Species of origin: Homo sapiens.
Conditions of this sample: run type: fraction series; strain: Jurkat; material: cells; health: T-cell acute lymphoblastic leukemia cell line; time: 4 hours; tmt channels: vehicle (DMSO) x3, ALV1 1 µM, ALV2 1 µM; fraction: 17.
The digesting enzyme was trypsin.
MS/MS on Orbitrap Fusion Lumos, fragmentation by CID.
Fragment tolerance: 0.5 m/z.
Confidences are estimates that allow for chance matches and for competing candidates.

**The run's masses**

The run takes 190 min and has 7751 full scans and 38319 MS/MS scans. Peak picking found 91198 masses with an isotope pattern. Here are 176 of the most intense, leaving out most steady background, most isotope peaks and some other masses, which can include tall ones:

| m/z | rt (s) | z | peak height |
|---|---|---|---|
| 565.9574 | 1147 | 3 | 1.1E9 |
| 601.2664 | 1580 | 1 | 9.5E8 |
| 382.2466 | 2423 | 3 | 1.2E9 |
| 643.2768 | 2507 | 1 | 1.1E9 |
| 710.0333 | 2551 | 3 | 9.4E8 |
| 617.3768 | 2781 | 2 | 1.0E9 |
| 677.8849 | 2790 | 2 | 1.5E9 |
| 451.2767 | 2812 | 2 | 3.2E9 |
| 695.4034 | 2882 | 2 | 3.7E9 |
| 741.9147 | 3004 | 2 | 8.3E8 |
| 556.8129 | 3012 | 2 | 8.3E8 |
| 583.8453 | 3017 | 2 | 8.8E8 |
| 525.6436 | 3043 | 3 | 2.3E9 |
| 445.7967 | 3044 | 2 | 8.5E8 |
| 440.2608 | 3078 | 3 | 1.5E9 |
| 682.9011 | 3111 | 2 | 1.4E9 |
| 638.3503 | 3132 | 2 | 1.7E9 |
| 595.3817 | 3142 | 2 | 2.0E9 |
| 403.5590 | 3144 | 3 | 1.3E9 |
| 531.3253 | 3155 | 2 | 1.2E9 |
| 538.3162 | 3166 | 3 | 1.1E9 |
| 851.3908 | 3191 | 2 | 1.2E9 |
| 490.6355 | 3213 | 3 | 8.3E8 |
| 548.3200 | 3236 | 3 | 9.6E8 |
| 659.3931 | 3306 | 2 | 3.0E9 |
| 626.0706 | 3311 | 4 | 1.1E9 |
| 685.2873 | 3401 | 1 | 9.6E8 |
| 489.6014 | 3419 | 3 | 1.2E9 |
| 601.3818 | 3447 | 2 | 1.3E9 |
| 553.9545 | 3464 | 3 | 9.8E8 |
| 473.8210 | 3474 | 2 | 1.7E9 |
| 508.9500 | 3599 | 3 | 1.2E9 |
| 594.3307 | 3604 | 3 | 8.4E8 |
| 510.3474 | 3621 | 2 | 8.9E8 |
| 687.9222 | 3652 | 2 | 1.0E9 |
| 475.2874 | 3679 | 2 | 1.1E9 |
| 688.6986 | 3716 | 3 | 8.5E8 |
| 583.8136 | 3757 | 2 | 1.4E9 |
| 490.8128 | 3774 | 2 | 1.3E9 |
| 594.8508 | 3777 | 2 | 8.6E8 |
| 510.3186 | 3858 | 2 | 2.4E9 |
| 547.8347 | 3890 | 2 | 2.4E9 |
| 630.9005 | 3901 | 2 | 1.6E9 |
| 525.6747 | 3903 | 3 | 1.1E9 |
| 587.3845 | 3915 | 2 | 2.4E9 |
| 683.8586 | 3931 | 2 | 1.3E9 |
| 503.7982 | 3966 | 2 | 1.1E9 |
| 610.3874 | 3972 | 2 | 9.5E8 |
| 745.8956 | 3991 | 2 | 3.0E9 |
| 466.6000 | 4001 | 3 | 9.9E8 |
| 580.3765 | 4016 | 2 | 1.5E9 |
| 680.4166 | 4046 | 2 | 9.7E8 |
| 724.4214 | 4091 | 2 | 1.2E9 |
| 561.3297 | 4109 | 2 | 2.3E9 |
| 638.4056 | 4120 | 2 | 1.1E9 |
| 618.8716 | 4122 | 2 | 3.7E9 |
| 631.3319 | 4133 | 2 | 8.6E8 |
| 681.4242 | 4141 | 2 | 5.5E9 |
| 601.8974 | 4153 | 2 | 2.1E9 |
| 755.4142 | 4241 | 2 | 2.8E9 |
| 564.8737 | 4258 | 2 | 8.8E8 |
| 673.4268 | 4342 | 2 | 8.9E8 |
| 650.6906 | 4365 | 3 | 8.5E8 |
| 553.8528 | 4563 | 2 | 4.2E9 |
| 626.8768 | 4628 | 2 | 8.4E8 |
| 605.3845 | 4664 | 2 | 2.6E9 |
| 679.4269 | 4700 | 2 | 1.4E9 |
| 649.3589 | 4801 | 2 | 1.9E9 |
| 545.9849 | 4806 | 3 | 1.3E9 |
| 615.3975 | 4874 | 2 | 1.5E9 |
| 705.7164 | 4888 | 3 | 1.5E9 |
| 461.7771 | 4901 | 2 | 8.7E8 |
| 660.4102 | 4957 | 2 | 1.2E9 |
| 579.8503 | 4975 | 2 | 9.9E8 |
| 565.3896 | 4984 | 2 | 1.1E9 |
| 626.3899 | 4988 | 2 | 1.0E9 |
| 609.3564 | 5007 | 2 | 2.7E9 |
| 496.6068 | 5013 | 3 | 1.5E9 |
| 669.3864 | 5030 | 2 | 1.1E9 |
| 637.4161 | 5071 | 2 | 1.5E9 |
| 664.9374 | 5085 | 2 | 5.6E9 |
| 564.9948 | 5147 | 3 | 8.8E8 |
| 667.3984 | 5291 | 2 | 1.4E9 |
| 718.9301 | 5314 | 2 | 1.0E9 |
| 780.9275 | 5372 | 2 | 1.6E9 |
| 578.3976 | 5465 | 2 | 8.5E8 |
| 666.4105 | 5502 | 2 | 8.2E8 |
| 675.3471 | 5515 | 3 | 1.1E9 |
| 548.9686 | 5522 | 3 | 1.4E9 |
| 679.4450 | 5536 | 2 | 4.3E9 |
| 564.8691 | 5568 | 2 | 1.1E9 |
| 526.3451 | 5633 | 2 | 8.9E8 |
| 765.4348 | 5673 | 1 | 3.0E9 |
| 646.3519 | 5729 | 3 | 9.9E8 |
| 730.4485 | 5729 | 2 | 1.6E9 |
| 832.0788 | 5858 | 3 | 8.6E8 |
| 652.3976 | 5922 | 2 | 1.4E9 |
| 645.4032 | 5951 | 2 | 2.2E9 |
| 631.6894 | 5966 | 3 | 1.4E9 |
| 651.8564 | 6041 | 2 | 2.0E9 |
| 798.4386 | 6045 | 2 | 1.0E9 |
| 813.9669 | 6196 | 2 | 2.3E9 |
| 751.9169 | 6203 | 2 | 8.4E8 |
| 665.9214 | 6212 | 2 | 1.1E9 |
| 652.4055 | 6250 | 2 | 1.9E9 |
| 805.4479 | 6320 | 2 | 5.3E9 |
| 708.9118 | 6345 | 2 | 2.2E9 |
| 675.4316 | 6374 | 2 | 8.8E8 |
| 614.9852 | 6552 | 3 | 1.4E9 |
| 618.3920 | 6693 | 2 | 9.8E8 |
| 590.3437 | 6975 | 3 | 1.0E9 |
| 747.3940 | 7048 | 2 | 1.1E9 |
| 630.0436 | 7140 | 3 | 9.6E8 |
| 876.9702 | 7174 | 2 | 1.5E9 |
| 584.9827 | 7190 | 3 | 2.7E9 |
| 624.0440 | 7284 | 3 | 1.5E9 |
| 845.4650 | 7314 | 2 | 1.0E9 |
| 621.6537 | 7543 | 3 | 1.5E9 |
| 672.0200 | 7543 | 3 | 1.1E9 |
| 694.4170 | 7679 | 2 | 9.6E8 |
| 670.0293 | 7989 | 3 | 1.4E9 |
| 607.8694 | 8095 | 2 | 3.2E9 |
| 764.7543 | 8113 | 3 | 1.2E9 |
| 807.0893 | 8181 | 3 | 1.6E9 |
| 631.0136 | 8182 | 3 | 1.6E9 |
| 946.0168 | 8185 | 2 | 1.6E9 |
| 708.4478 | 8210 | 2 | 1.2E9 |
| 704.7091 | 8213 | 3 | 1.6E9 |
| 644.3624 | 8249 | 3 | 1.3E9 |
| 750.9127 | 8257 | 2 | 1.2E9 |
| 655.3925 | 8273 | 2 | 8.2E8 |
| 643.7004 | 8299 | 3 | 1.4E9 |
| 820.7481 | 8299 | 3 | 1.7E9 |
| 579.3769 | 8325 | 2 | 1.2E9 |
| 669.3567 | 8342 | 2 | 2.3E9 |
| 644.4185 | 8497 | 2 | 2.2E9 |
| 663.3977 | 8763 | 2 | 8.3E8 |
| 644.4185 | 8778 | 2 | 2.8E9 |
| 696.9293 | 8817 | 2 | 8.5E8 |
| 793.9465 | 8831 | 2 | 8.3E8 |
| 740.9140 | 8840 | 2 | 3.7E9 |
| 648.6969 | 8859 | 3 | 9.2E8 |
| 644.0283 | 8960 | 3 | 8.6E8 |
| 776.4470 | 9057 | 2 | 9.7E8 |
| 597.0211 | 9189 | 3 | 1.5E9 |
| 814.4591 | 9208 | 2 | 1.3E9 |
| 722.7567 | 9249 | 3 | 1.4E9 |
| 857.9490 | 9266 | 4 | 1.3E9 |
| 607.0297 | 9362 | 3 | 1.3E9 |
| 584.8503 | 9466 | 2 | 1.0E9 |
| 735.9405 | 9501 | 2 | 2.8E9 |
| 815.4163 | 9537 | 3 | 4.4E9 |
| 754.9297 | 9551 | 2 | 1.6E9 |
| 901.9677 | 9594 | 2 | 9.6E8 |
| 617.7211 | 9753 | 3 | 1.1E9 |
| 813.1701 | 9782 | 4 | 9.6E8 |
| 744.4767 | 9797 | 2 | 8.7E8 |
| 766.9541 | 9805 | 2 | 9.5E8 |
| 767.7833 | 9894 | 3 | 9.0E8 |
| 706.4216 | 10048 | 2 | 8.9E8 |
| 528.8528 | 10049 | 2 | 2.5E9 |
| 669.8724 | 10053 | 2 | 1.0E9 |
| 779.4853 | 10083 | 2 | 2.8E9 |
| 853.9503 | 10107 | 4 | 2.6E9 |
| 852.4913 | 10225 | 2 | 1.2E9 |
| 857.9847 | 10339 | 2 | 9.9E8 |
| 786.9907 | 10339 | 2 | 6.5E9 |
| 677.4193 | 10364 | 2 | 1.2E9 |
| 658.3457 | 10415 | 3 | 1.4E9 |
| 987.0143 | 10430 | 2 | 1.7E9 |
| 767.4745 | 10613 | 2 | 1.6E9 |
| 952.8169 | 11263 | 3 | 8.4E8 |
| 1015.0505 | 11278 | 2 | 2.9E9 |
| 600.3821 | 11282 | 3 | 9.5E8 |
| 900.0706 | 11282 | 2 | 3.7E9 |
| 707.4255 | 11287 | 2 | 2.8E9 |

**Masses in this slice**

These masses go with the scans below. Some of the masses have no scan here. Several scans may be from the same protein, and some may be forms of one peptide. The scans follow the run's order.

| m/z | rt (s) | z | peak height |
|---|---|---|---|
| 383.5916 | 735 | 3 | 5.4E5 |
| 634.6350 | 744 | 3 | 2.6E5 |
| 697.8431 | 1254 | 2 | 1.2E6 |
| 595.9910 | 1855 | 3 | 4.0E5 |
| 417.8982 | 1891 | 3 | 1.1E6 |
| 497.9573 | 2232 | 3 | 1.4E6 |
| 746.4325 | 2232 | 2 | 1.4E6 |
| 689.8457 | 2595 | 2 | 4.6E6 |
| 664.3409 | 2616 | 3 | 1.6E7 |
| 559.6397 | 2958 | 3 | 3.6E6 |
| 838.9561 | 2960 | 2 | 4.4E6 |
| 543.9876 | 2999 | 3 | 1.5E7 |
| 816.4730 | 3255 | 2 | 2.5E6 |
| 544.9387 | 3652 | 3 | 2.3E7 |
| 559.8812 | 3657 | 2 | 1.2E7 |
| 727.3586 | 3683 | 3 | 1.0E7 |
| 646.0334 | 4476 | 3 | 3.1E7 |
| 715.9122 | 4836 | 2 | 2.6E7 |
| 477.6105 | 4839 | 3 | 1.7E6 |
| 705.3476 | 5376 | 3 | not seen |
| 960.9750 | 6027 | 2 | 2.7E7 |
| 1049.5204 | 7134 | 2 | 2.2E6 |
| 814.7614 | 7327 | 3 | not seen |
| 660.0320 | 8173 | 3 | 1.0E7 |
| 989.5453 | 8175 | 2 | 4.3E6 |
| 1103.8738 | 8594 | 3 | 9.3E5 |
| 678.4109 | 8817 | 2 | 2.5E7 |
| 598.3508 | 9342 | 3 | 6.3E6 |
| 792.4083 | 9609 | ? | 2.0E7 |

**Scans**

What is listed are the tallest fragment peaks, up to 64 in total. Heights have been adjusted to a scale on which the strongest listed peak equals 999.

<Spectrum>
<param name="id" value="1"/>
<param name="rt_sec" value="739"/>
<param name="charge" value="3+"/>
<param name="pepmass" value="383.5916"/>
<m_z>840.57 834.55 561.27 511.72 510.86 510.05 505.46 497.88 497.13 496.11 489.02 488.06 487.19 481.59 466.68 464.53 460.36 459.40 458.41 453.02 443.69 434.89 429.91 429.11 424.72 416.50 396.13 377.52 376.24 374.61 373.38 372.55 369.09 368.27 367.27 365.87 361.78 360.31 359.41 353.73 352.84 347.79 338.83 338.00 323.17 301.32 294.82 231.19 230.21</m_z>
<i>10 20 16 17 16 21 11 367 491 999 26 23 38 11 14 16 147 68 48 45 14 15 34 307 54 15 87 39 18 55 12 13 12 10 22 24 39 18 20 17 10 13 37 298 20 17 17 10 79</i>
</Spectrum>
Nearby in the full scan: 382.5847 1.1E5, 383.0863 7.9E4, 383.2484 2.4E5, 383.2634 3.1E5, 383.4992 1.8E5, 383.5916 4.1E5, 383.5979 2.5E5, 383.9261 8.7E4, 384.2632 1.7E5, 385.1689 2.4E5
Peak labels: -
Plausible peptides: unassigned

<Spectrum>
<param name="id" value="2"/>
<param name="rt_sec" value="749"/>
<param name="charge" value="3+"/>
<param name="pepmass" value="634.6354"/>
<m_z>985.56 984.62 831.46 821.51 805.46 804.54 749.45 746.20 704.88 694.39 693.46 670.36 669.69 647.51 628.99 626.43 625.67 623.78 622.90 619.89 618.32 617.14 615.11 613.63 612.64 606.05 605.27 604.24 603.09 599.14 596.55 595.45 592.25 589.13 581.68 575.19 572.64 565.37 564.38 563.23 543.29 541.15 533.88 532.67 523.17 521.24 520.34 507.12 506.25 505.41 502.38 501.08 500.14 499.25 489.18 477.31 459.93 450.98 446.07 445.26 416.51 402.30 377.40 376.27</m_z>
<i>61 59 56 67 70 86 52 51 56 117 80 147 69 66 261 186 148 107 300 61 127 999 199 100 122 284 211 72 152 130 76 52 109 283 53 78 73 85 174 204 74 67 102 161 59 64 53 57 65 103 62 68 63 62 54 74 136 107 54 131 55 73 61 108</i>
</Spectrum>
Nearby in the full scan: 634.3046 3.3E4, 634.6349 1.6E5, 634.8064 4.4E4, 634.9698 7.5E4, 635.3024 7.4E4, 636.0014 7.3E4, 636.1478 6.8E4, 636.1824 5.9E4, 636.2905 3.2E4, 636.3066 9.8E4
Peak labels:
y1	376.27
y4	693.46
y5	821.51
y6	984.62
b4	694.39
b5	831.46
b6++	459.93
y5-NH3	804.54
b8++ or y8++	605.27
precursor-H2O+++	628.99
Plausible peptides:
#1 (tmt)-C(cam)SGC(cam)HSYQESTK(tmt) - very high, 99%
From: Ubiquitin carboxyl-terminal hydrolase 22 (USP22, Q9UPT9)

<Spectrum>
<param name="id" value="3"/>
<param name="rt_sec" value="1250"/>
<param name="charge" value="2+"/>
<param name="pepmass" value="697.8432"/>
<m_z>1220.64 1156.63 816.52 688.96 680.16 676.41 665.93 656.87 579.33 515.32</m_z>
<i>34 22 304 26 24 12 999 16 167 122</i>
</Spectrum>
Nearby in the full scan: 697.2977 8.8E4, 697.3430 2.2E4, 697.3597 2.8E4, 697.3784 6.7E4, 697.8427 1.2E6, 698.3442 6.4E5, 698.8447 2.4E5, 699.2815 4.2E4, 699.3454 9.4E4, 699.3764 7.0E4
Peak labels:
y8	816.52
b3	579.33
b4	676.41
b10	1220.64
precursor-H2O++	688.96
Plausible peptides:
#1 (tmt)-SM(ox)DPSALASDR - high, 90%
From: DDB1- and CUL4-associated factor 4 (DCAF4, Q8WV16)

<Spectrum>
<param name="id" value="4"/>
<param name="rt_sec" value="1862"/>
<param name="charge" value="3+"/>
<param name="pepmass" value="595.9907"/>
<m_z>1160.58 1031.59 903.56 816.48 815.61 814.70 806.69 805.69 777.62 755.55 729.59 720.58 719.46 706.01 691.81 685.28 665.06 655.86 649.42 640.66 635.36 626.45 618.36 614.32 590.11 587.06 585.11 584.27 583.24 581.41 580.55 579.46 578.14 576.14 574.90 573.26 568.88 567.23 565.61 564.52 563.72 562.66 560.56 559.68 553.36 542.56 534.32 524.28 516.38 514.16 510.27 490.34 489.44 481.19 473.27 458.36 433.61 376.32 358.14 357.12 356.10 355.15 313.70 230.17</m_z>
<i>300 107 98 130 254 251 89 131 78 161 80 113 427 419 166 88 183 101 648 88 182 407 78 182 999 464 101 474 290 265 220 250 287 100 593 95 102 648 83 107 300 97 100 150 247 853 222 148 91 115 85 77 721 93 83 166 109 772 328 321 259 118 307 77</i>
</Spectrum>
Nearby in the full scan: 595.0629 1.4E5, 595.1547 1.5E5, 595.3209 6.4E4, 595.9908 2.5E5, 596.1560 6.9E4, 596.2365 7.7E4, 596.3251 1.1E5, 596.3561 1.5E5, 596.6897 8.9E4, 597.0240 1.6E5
Peak labels:
y1	376.32
y2	489.44
y3	626.45
y3++	313.70
y4	755.55
y7++	534.32
y9++	665.06
y10++	729.59
b2	458.36
b3	618.36
b4	719.46
b6	903.56
b7	1031.59
b7++	516.38
b8	1160.58
b9++	649.42
b10++	706.01
precursor-H2O+++	590.11
y2 iso1	490.34
b4 iso1	720.58
Plausible peptides:
#1 (tmt)-VEC(cam)TPSQEHLK(tmt) - very high, 99%
From: Protein fem-1 homolog A (FEM1A, Q9BSK4)

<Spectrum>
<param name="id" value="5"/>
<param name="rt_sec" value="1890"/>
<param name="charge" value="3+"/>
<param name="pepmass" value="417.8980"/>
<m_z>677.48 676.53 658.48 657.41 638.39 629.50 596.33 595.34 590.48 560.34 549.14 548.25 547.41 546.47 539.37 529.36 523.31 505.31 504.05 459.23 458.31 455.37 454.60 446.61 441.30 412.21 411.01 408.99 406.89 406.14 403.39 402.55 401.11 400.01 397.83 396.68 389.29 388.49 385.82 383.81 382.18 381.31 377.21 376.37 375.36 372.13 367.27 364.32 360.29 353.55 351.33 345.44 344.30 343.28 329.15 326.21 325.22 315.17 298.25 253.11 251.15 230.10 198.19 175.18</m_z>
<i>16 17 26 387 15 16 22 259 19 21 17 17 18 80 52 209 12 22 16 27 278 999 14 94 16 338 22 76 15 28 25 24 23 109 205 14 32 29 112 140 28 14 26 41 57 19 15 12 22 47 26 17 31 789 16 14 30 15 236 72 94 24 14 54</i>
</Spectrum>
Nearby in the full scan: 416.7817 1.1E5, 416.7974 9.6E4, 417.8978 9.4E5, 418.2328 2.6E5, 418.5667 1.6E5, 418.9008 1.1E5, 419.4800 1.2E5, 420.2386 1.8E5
Peak labels:
y1	175.18
y3	343.28
y4	458.31
y5	595.34
y5++	298.25
b2	529.36
b3	657.41
b4++	397.83
b5++	455.37
b7++	539.37
y3-H2O	325.22
b5-H2O++ or b5-NH3++	446.61
precursor-H2O+++	412.21
y4 iso1	459.23
y5 iso1	596.33
b3 iso1	658.48
Plausible peptides:
#1 (tmt)-WLQHDPAR - very high, 99%
From: Kelch-like protein 26 (KLHL26, Q53HC5)

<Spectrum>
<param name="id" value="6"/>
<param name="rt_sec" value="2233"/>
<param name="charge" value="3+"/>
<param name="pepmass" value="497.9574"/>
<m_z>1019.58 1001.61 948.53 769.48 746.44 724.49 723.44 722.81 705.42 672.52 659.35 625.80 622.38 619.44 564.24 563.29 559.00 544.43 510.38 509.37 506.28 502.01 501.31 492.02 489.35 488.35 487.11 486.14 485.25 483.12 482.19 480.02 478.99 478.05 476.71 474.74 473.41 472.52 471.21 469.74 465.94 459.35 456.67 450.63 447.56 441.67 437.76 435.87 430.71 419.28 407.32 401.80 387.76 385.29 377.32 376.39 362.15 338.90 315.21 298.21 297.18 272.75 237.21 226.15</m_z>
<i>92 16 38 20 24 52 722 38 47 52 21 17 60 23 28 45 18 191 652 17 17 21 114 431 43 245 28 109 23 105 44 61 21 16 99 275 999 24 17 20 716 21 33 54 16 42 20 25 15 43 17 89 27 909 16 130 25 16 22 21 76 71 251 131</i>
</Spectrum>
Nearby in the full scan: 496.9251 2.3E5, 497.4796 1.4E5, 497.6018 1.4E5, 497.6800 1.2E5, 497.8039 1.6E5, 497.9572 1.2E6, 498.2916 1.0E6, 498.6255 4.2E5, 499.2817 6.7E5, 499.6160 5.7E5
Peak labels:
y1	376.39
y2	473.41
y2++	237.21
y3	544.43
y3++	272.75
y4	672.52
y5	769.48
y5++	385.29
y6++	435.87
b3	459.35
b4	622.38
b5	723.44
b7	948.53
b7++	474.74
b8	1019.58
b8++	510.38
b5-H2O	705.42
b6-H2O++	401.80
b7-H2O++	465.94
b8-H2O++	501.31
precursor-H2O+++	492.02
y1 iso1	377.32
b5 iso1	724.49
Plausible peptides:
#1 (tmt)-GATYTPQAPK(tmt) - very high, 99%
From: Pleckstrin homology domain-containing family O member 1 (PLEKHO1, Q53GL0)

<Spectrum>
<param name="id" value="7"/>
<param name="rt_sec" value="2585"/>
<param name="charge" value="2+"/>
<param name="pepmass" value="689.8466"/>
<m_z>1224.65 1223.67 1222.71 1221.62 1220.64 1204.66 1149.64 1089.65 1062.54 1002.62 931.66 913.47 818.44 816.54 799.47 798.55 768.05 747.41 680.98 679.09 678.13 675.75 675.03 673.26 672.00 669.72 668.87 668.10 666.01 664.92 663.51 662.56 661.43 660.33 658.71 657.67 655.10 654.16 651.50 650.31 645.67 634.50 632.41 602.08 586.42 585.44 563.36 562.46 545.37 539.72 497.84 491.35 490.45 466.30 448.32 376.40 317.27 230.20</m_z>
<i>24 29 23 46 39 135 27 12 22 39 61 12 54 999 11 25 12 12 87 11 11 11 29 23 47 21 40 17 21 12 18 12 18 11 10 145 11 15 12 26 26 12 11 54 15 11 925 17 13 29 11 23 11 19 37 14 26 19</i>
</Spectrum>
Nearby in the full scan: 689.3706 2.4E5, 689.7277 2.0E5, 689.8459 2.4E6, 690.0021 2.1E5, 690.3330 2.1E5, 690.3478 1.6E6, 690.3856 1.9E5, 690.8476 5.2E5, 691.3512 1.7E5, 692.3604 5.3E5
Relative to scan 3, this peptide measures about 15.99 Da lighter. The peaks in common include scan 3's y8. Shifted by that mass: scan 3's b3 to 563.36, b10 to 1204.66.
Peak labels:
y8	816.54
y10	1062.54
b1	317.27
b3	563.36
b5	747.41
b6	818.44
b8	1002.62
b9	1089.65
b10	1204.66
y8-H2O	798.55
precursor-H2O++	680.98
Plausible peptides:
#1 (tmt)-SMDPSALASDR - very high, 99%
From: DDB1- and CUL4-associated factor 4 (DCAF4, Q8WV16)

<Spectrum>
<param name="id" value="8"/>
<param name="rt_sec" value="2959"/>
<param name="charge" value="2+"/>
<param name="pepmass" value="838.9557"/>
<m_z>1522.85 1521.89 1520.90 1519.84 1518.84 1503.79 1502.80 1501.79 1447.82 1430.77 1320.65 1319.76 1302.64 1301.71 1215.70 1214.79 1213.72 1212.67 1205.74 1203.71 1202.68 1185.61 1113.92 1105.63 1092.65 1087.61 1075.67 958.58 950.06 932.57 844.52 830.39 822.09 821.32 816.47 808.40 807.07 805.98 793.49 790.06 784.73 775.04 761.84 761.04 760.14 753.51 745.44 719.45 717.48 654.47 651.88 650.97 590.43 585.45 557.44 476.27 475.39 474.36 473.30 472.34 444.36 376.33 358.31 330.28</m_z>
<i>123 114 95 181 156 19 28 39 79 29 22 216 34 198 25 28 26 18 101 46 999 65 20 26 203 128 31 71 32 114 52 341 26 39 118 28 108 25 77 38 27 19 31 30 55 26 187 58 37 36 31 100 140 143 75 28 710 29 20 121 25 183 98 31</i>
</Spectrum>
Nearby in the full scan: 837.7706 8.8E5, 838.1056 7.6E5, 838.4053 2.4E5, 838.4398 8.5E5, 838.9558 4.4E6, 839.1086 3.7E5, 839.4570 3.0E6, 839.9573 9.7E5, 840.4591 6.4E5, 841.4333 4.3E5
Peak labels:
y1	376.33
y2	475.39
y3	590.43
y4	719.45
y6	932.57
y7	1092.65
y8	1205.74
y9	1319.76
b1	358.31
b2	472.34
b3	585.45
b4	745.44
b5	844.52
b6	958.58
b7	1087.61
b8	1202.68
b9	1301.71
y5-NH3	816.47
y7-NH3	1075.67
b8-NH3	1185.61
a1	330.28
a2	444.36
a3	557.44
a4	717.48
precursor-H2O++	830.39
b2 iso1	473.30
y2 iso1	476.27
b8 iso1	1203.71
y9 iso1	1320.65
Plausible peptides:
#1 (tmt)-QNLC(cam)VNEDVK(tmt) - very high, 99%
From: ATP-dependent DNA helicase DDX11 (DDX11, Q96FC9)

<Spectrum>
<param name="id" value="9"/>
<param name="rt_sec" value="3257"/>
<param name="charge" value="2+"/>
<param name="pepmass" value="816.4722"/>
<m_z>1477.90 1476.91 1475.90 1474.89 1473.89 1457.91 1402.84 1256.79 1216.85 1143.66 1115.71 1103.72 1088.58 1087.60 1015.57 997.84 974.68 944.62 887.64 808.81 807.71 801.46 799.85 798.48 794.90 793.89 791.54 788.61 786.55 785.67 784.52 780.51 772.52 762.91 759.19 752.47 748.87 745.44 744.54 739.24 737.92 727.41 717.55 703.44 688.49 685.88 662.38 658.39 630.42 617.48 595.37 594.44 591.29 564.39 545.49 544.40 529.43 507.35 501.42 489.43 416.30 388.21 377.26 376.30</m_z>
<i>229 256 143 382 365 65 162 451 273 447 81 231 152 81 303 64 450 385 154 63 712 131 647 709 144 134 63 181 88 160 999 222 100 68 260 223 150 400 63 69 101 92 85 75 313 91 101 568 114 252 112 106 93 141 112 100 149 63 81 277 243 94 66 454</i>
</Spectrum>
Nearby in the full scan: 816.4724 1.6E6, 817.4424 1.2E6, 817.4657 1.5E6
Peak labels:
y1	376.30
y2	489.43
y3	617.48
y4	688.49
y6	887.64
y7	974.68
y8	1103.72
y9	1216.85
b2	416.30
b3	529.43
b4	658.39
b5	745.44
b7	944.62
b8	1015.57
b9	1143.66
b10	1256.79
b5-H2O	727.41
b6-H2O	798.48
a2	388.21
a3	501.42
a4	630.42
precursor-H2O++	807.71
y1 iso1	377.26
Plausible peptides:
#1 (tmt)-GELESAQAQIK(tmt) - very high, 99%
From: Centrosomal protein of 135 kDa (CEP135, Q66GS9)

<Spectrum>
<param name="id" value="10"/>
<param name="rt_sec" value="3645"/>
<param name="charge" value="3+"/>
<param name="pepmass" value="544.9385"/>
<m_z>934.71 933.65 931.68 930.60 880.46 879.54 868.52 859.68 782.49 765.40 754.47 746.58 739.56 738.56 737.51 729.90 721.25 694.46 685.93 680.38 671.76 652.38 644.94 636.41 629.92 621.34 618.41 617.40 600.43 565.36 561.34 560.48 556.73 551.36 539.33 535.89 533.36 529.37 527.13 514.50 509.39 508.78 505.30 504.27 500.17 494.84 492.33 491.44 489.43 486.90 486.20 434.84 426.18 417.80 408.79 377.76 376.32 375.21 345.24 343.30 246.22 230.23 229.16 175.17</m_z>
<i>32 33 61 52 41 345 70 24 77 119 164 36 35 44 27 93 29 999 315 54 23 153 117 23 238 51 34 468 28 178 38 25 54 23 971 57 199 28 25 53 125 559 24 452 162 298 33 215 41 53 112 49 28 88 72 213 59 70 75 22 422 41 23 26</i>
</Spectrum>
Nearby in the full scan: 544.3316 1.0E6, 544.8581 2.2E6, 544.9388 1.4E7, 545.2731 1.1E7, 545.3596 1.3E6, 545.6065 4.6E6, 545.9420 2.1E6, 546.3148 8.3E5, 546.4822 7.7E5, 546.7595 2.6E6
Peak labels:
y1	175.17
y2	246.22
y3	375.21
y4	504.27
y5	617.40
y6	754.47
y6++	377.76
y7	868.52
y7++	434.84
y8++	491.44
y10++	644.94
b1	345.24
b3	652.38
b4	765.40
b5	879.54
b6++	508.78
b7++	565.36
b8++	629.92
b9++	694.46
b10++	729.90
y2-NH3	229.16
y4-H2O	486.20
precursor-H2O+++	539.33
y4 iso1	505.30
y5 iso1	618.41
b5 iso1	880.46
Plausible peptides:
#1 (tmt)-DFC(cam)LNHLEEAR - very high, 99%
From: Beta-adrenergic receptor kinase 1 (GRK2, P25098)

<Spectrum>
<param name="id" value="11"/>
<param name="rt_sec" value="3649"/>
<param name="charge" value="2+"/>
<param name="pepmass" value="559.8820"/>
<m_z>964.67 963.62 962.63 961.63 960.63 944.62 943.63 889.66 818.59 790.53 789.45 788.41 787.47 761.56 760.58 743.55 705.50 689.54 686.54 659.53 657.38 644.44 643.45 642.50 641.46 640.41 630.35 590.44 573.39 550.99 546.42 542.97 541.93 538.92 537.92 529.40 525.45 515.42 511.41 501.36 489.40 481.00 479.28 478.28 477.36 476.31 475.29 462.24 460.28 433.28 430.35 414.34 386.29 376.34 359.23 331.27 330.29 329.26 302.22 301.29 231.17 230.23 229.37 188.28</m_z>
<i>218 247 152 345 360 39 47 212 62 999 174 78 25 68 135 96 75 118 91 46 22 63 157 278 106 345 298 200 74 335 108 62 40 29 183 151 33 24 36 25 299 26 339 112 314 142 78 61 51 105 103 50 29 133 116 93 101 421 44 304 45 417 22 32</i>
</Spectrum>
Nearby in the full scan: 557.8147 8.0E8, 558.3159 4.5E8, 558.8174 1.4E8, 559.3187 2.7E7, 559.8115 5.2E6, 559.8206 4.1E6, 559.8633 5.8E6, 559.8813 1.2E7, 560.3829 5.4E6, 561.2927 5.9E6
Peak labels: -
Plausible peptides: not identified

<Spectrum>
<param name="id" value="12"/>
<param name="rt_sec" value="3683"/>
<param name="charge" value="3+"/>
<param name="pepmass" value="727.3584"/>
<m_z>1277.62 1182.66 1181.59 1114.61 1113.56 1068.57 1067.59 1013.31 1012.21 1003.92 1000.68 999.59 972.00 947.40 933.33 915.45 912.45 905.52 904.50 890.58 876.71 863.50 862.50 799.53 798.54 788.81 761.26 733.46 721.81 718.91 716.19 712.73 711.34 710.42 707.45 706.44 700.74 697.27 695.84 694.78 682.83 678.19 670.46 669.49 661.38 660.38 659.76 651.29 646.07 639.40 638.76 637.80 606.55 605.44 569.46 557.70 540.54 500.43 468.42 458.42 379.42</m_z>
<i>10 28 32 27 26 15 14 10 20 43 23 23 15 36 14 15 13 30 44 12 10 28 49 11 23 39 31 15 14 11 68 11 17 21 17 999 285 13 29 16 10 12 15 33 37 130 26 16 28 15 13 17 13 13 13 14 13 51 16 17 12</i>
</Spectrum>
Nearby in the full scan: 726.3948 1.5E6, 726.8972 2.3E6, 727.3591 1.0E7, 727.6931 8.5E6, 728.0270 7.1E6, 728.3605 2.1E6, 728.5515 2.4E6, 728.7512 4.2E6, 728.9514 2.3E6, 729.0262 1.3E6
Peak labels:
y7	862.50
y8	999.59
y9	1113.56
b4	660.38
b6	904.50
b8	1181.59
b9++	659.76
b4 iso1	661.38
y7 iso1	863.50
b6 iso1	905.52
b8 iso1	1182.66
Plausible peptides:
#1 (tmt)-QAAC(cam)PFYNHEQM(ox)GLLR - very high, 99%
From: ATP-dependent DNA helicase DDX11 (DDX11, Q96FC9) (or a close relative)

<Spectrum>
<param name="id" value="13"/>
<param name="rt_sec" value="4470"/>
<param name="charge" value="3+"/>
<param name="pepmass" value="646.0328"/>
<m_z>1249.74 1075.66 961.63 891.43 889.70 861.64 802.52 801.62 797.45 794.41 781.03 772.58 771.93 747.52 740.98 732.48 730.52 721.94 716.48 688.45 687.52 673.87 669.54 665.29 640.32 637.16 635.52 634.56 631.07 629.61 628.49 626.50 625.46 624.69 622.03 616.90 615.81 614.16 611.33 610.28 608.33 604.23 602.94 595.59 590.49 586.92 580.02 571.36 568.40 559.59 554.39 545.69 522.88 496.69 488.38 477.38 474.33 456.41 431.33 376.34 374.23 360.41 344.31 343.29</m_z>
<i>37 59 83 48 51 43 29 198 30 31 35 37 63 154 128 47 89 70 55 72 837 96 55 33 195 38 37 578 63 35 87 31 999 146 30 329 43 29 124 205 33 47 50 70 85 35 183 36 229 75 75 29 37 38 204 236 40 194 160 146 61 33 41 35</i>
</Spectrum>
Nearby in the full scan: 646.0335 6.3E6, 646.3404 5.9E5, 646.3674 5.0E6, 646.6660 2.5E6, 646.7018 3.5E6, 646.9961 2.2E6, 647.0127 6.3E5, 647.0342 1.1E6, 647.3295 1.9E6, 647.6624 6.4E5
Peak labels:
y1	376.34
y2	477.38
y3	590.49
y4	687.52
y4++	344.31
y5	801.62
y6	961.63
y7	1075.66
y8++	595.59
y11++	740.98
y12++	797.45
b1	343.29
b2	456.41
b5	747.52
b6	861.64
b6++	431.33
b7++	488.38
b8++	568.40
b9	1249.74
b9++	625.46
b10++	673.87
b11++	730.52
b12++	781.03
y4-H2O	669.54
precursor-H2O+++	640.32
y4 iso1	688.45
y5 iso1	802.52
Plausible peptides:
#1 (tmt)-LLPGHNNC(cam)NPLTK(tmt) - very high, 99%
From: DDB1- and CUL4-associated factor 4 (DCAF4, Q8WV16)

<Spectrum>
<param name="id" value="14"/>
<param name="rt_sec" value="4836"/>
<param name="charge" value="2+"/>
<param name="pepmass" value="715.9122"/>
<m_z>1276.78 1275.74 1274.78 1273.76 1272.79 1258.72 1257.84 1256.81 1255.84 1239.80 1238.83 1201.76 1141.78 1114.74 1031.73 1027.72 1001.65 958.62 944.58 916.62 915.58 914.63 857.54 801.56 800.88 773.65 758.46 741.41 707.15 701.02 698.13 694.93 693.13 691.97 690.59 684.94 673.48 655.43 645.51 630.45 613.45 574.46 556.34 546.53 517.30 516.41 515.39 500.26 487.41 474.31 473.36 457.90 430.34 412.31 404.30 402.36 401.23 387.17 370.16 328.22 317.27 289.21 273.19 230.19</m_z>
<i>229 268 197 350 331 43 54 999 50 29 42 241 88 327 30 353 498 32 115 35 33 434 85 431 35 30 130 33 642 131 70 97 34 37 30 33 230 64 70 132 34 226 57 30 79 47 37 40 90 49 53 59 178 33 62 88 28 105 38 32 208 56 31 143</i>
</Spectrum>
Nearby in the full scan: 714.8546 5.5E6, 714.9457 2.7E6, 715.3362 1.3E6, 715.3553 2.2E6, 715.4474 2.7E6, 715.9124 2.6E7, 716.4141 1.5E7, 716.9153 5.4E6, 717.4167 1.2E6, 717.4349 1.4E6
Peak labels:
y3	404.30
y4	517.30
y5	630.45
y6	758.46
y7	857.54
y8	944.58
y9	1001.65
y10	1114.74
b1	317.27
b2	430.34
b3	487.41
b4	574.46
b5	673.48
b6	801.56
b7	914.63
b8	1027.72
b9	1141.78
b10	1256.81
y2-NH3	273.19
y3-NH3	387.17
y4-NH3	500.26
y5-NH3	613.45
y6-NH3	741.41
b2-H2O	412.31
b4-H2O	556.34
b5-H2O	655.43
b10-H2O	1238.83
a1	289.21
a2	402.36
a4	546.53
a5	645.51
a6	773.65
precursor-H2O++	707.15
b7 iso1	915.58
b10 iso1	1257.84
Plausible peptides:
#1 (tmt)-SLGSVQLINDR - very high, 99%
From: ATP-dependent DNA helicase DDX11 (DDX11, Q96FC9) (or a close relative)

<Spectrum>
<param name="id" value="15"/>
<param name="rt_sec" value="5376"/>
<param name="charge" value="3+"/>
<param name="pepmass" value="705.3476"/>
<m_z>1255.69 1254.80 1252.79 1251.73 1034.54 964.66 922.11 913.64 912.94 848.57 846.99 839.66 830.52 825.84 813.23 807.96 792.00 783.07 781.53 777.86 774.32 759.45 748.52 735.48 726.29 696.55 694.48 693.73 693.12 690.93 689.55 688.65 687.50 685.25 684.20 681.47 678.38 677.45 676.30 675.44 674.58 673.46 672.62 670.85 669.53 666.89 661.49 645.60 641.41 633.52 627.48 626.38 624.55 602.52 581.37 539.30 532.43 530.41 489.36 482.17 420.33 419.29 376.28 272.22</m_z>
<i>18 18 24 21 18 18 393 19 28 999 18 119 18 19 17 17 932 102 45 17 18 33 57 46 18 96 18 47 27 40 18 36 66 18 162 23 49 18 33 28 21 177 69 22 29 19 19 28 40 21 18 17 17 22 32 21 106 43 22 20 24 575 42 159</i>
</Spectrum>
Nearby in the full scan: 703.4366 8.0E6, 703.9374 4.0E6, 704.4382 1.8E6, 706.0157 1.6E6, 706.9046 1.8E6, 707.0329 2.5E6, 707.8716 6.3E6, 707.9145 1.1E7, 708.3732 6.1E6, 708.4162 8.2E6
Peak labels:
y2	272.22
y3	419.29
y4	532.43
y5	645.60
y6	759.45
y10++	633.52
y11++	684.20
b5	748.52
b10++	678.38
b11++	735.48
b12++	792.00
b13++	848.57
b14++	922.11
b12-H2O++	783.07
b13-H2O++	839.66
b14-H2O++	912.94
y3 iso1	420.33
Plausible peptides:
#1 (tmt)-STTTQTDM(ox)DENILFPR - very high, 99%
From: Protein FAM83D (FAM83D, Q9H4H8)

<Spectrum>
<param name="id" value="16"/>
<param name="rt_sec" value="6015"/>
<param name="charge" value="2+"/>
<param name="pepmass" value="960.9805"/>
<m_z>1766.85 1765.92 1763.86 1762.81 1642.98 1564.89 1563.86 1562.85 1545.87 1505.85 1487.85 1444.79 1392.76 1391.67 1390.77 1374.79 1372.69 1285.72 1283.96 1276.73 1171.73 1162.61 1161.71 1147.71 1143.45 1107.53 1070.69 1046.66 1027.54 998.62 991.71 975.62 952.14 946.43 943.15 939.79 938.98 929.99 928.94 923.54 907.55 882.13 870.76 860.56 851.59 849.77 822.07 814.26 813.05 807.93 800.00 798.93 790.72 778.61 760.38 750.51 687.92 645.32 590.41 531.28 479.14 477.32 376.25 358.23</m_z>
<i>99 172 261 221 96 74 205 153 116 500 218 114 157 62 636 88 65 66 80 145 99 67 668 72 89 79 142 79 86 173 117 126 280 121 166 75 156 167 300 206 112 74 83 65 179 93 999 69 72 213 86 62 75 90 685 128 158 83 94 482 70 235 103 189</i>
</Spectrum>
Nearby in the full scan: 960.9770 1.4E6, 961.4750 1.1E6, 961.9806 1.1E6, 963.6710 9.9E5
Peak labels:
y1	376.25
y2	477.32
y3	590.41
y4	750.51
y5	851.59
y6	998.62
y7	1161.71
y8	1276.73
y9	1390.77
y10	1505.85
y11	1562.85
b3	531.28
b4	645.32
b5	760.38
b6	923.54
b7	1070.69
b8	1171.73
b10	1444.79
y9-H2O	1372.69
y10-H2O	1487.85
b11 or y11-NH3	1545.87
precursor-H2O++	952.14
y7 iso1	1162.61
y9 iso1	1391.67
Plausible peptides:
#1 (tmt)-EGDNDYFTC(cam)ITK(tmt) - high, 90%
From: DnaJ homolog subfamily C member 2 (DNAJC2, Q99543)

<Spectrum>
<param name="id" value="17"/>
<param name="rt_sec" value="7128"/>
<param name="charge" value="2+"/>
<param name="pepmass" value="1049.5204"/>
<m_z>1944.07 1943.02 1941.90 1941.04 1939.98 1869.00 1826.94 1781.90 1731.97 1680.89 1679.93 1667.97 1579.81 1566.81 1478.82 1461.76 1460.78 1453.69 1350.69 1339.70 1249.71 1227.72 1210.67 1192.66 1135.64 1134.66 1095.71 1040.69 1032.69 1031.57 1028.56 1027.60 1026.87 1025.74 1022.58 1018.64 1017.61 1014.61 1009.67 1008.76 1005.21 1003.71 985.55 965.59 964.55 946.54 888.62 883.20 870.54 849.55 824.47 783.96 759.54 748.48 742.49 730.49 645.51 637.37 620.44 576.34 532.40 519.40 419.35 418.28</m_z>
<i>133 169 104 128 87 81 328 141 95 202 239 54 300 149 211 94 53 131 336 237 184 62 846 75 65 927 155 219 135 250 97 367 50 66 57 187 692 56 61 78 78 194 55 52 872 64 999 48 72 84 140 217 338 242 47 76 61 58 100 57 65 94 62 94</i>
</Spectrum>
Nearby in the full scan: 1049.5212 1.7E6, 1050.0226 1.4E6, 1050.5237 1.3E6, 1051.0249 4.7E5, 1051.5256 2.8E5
Compared with scan 15, the neutral mass is about 15.99 Da lighter. The peaks in common include that scan's b5, y3, y4, y5 and y6.
Peak labels:
y3	419.35
y4	532.40
y5	645.51
y6	759.54
y7	888.62
y8	1003.71
y9	1134.66
y10	1249.71
y11	1350.69
y12	1478.82
y13	1579.81
y14	1680.89
y15	1781.90
b2	418.28
b3	519.40
b4	620.44
b5	748.48
b6	849.55
b7	964.55
b8	1095.71
b9	1210.67
b10	1339.70
b11	1453.69
b12	1566.81
b13	1679.93
b14	1826.94
y6-NH3	742.49
y7-H2O	870.54
y8-H2O	985.55
y12-H2O	1460.78
y12-NH3	1461.76
b5-H2O	730.49
b7-H2O	946.54
b9-H2O	1192.66
precursor-H2O++	1040.69
b7 iso1	965.59
y9 iso1	1135.64
Plausible peptides:
#1 (tmt)-STTTQTDMDENILFPR - very high, 99%
From: Protein FAM83D (FAM83D, Q9H4H8)

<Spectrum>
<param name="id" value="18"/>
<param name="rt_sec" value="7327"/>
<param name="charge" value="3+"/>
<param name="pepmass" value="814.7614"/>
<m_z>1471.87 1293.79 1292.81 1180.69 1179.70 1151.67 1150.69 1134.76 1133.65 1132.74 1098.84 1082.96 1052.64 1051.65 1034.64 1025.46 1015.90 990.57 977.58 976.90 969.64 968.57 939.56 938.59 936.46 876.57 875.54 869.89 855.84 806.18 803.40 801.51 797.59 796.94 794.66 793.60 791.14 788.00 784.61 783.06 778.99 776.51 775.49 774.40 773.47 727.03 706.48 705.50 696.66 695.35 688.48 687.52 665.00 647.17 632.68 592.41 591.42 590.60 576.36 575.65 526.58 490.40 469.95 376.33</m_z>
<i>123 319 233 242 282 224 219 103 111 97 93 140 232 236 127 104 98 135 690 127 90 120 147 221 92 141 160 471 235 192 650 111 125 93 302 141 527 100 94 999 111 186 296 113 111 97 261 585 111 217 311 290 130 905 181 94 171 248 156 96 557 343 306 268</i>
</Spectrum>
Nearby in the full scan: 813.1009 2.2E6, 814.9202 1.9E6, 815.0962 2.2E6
Peak labels:
y1	376.33
y2	490.40
y3	591.42
y4	705.50
y6	875.54
y7	990.57
y8	1150.69
y9++	632.68
y10++	696.66
b4	576.36
b6	775.49
b7	938.59
b7++	469.95
b8	1051.65
b8++	526.58
b9	1179.70
b9++	590.60
b10	1292.81
b10++	647.17
b11++	727.03
b12++	784.61
b14++	869.89
y4-NH3	688.48
y5-NH3	801.51
y8-NH3	1133.65
y10-H2O++ or y4-H2O	687.52
y4 iso1	706.48
b6 iso1	776.51
b7 iso1	939.56
b9 iso1	1180.69
Plausible peptides:
#1 (tmt)-SSTAAQYLQIC(cam)DGINTNK(tmt) - very high, 99%
From: Zinc finger protein 711 (ZNF711, Q9Y462)

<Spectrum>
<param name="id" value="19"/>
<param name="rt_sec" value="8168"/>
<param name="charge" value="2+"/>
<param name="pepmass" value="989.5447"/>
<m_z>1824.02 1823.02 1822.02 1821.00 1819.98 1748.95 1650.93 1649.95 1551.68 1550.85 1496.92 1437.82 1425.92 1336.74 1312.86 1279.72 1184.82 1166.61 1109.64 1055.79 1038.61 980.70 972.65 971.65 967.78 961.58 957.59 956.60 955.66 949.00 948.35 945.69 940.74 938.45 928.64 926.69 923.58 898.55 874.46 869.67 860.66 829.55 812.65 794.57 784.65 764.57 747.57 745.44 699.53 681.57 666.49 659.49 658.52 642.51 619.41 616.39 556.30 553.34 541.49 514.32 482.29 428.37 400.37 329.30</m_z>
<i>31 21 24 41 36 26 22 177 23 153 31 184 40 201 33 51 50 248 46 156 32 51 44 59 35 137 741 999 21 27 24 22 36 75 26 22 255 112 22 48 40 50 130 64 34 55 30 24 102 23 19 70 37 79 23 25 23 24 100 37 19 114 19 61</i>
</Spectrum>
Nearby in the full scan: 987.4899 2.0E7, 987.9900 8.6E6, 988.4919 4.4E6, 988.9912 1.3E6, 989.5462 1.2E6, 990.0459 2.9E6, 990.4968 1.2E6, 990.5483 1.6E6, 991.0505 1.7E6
Peak labels:
y4	482.29
y5	553.34
y6	666.49
y8	923.58
y9	1038.61
y10	1109.64
y11	1166.61
y12	1279.72
y13	1336.74
y14	1437.82
y15	1550.85
y16	1649.95
b1	329.30
b2	428.37
b3	541.49
b4	642.51
b5	699.53
b6	812.65
b7	869.67
b8	940.74
b9	1055.79
b10	1184.82
b11	1312.86
b12	1425.92
b13	1496.92
b5-H2O	681.57
a2	400.37
a6	784.65
precursor-H2O++	980.70
y15 iso1	1551.68
y16 iso1	1650.93
Plausible peptides:
#1 (tmt)-VVLTGIGADEQLAGYSR - very high, 99%
From: Asparagine synthetase domain-containing protein 1 (ASNSD1, Q9NWL6)

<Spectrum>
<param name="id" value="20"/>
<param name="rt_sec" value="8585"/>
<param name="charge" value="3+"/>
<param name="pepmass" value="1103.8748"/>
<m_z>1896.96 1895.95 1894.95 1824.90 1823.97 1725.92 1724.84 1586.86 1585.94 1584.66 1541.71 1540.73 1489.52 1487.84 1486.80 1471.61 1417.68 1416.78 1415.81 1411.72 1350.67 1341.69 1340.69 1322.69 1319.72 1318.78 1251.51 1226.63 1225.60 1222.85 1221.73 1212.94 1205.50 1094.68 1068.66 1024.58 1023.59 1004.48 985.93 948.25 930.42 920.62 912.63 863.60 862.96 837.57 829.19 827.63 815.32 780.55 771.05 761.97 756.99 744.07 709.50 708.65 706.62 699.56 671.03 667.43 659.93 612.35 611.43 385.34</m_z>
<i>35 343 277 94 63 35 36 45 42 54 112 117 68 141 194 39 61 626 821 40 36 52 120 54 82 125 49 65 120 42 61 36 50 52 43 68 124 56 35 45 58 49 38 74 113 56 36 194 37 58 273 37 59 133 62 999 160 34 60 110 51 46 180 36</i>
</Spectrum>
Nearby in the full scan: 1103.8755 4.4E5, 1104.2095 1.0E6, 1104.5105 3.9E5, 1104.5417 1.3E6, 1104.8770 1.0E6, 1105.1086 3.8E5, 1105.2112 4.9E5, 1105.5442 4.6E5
Peak labels:
y4	667.43
y5	780.55
y9	1221.73
y10	1318.78
y10++	659.93
y11	1415.81
y11++	708.65
y12	1486.80
y12++	744.07
y13	1585.94
y14++	829.19
b3	385.34
b5	611.43
b7	837.57
b9	1023.59
b10	1094.68
b11	1225.60
b12	1340.69
b12++	671.03
b13	1411.72
b13++	706.62
b14	1540.73
b14++	771.05
b15++	827.63
b16	1724.84
b16++	862.96
b17	1823.97
b17++	912.63
b18	1894.95
b18++	948.25
b14-H2O++	761.97
b5 iso1	612.35
b9 iso1	1024.58
y9 iso1	1222.85
b11 iso1	1226.63
y10 iso1	1319.72
b12 iso1	1341.69
y11 iso1	1416.78
y12 iso1	1487.84
b14 iso1	1541.71
y13 iso1	1586.86
b16 iso1	1725.92
b18 iso1	1895.95
Plausible peptides:
#1 (ac)-VSRPEPEGEAMDAELAVAPPGC(cam)SHLGSFK(tmt) - very high, 99%
From: Ubiquitin carboxyl-terminal hydrolase 22 (USP22, Q9UPT9)

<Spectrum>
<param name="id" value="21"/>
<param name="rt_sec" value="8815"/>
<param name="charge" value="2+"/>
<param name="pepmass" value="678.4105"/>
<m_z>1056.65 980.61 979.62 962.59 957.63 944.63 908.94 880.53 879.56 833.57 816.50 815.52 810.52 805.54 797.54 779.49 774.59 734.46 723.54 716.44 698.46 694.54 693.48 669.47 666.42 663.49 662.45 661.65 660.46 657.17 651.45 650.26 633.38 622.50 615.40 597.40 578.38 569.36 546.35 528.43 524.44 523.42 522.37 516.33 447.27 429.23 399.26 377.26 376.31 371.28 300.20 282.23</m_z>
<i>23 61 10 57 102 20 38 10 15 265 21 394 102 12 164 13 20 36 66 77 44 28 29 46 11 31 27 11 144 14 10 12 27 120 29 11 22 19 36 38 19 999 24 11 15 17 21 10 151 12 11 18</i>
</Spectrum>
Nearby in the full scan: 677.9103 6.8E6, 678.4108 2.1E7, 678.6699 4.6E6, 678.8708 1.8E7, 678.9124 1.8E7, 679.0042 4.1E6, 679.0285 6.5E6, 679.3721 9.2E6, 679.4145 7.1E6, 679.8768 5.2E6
Peak labels:
y1	376.31
y2	523.42
y3	622.50
y4	723.54
y5	810.52
y6	957.63
y7	1056.65
y8++	578.38
b4	399.26
b5	546.35
b6	633.38
b7	734.46
b8	833.57
b9	980.61
b5-H2O	528.43
b6-H2O	615.40
b7-H2O	716.44
b8-H2O	815.52
b9-H2O	962.59
precursor-H2O++	669.47
y1 iso1	377.26
y2 iso1	524.44
b8-H2O iso1	816.50
Plausible peptides:
#1 VTVVFSTVFK(tmt) - very high, 99%
From: Actin-related protein 2/3 complex subunit 2 (ARPC2, O15144)

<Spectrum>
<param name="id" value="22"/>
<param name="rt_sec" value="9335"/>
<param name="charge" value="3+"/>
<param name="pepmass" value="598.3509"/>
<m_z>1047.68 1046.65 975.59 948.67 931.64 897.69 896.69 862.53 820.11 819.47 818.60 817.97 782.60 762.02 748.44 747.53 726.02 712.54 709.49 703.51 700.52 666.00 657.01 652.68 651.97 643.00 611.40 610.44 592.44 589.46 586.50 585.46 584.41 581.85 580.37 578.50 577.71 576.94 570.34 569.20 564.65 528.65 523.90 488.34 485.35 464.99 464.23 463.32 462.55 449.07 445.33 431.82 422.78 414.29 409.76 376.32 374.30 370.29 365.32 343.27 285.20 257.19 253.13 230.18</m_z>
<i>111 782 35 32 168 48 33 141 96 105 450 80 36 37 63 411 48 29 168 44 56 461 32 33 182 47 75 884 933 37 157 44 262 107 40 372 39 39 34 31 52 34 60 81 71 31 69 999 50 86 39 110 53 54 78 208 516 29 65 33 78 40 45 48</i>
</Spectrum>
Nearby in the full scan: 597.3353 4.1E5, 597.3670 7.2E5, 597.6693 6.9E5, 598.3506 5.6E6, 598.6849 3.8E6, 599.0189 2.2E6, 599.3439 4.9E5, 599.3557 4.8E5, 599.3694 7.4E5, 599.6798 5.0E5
Peak labels:
y1	376.32
y2	463.32
y3	610.44
y5	862.53
y5++	431.82
y6	975.59
y6++	488.34
y11++	726.02
b1	343.27
b2	414.29
b3	485.35
b4	584.41
b6	818.60
b6++	409.76
b7	931.64
b10++	666.00
b11++	709.49
y2-H2O	445.33
y4++ or b5++	374.30
y4 or b5	747.53
y7 or b8	1046.65
y2 iso1	464.23
b4 iso1	585.46
y3 iso1	611.40
b6 iso1	819.47
Plausible peptides:
#1 (tmt)-LAAVYALDHFSK(tmt) - very high, 99%
From: Peroxisomal acyl-coenzyme A oxidase 3 (ACOX3, O15254)

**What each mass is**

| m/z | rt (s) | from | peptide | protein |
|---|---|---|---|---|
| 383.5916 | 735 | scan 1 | unknown | - |
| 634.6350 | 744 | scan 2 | (tmt)-C(cam)SGC(cam)HSYQESTK(tmt) | USP22 |
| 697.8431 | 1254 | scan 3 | (tmt)-SM(ox)DPSALASDR | DCAF4 |
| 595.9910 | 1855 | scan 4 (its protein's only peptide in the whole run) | (tmt)-VEC(cam)TPSQEHLK(tmt) | FEM1A (rests on one peptide) |
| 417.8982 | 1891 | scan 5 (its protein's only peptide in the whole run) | (tmt)-WLQHDPAR | KLHL26 (rests on one peptide) |
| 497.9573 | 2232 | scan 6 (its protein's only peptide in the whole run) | (tmt)-GATYTPQAPK(tmt) | PLEKHO1 (rests on one peptide) |
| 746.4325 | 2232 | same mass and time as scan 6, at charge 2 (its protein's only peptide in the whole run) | (tmt)-GATYTPQAPK(tmt) | PLEKHO1 (rests on one peptide) |
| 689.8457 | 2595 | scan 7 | (tmt)-SMDPSALASDR | DCAF4 |
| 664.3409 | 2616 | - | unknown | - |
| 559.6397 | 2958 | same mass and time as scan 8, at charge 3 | (tmt)-QNLC(cam)VNEDVK(tmt) | DDX11 |
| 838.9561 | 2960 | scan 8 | (tmt)-QNLC(cam)VNEDVK(tmt) | DDX11 |
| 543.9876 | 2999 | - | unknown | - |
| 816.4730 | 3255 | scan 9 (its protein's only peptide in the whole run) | (tmt)-GELESAQAQIK(tmt) | CEP135 (rests on one peptide) |
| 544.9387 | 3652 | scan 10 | (tmt)-DFC(cam)LNHLEEAR | GRK2 |
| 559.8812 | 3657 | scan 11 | unknown | - |
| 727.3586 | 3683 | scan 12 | (tmt)-QAAC(cam)PFYNHEQM(ox)GLLR | DDX11 (or a close relative) |
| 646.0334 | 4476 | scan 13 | (tmt)-LLPGHNNC(cam)NPLTK(tmt) | DCAF4 |
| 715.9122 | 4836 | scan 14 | (tmt)-SLGSVQLINDR | DDX11 (or a close relative) |
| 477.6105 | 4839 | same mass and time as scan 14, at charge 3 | (tmt)-SLGSVQLINDR | DDX11 (or a close relative) |
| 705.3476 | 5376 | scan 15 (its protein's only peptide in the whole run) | (tmt)-STTTQTDM(ox)DENILFPR | FAM83D (rests on one peptide) |
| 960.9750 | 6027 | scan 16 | (tmt)-EGDNDYFTC(cam)ITK(tmt) | DNAJC2 |
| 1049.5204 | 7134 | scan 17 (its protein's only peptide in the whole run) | (tmt)-STTTQTDMDENILFPR | FAM83D (rests on one peptide) |
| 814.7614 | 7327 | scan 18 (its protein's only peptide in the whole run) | (tmt)-SSTAAQYLQIC(cam)DGINTNK(tmt) | ZNF711 (rests on one peptide) |
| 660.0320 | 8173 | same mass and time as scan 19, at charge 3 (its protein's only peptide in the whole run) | (tmt)-VVLTGIGADEQLAGYSR | ASNSD1 (rests on one peptide) |
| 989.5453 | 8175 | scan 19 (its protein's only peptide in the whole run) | (tmt)-VVLTGIGADEQLAGYSR | ASNSD1 (rests on one peptide) |
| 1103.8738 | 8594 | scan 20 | (ac)-VSRPEPEGEAMDAELAVAPPGC(cam)SHLGSFK(tmt) | USP22 |
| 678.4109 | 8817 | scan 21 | VTVVFSTVFK(tmt) | ARPC2 |
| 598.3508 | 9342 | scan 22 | (tmt)-LAAVYALDHFSK(tmt) | ACOX3 |
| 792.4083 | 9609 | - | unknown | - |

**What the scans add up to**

- Scans 2 and 20: 2 peptides of Ubiquitin carboxyl-terminal hydrolase 22 (USP22, Q9UPT9). These scans cover residues 2-30 and 383-394 of its 525 residues.
- Scans 3, 7 and 13: 2 peptides of DDB1- and CUL4-associated factor 4 (DCAF4, Q8WV16). These scans cover residues 81-93 and 163-173 of its 495 residues.
- Scans 8, 12 and 14: 3 peptides of ATP-dependent DNA helicase DDX11 (DDX11, Q96FC9). These scans cover residues 264-284 and 312-327 of its 970 residues. 2 of the peptides could also come from a close relative.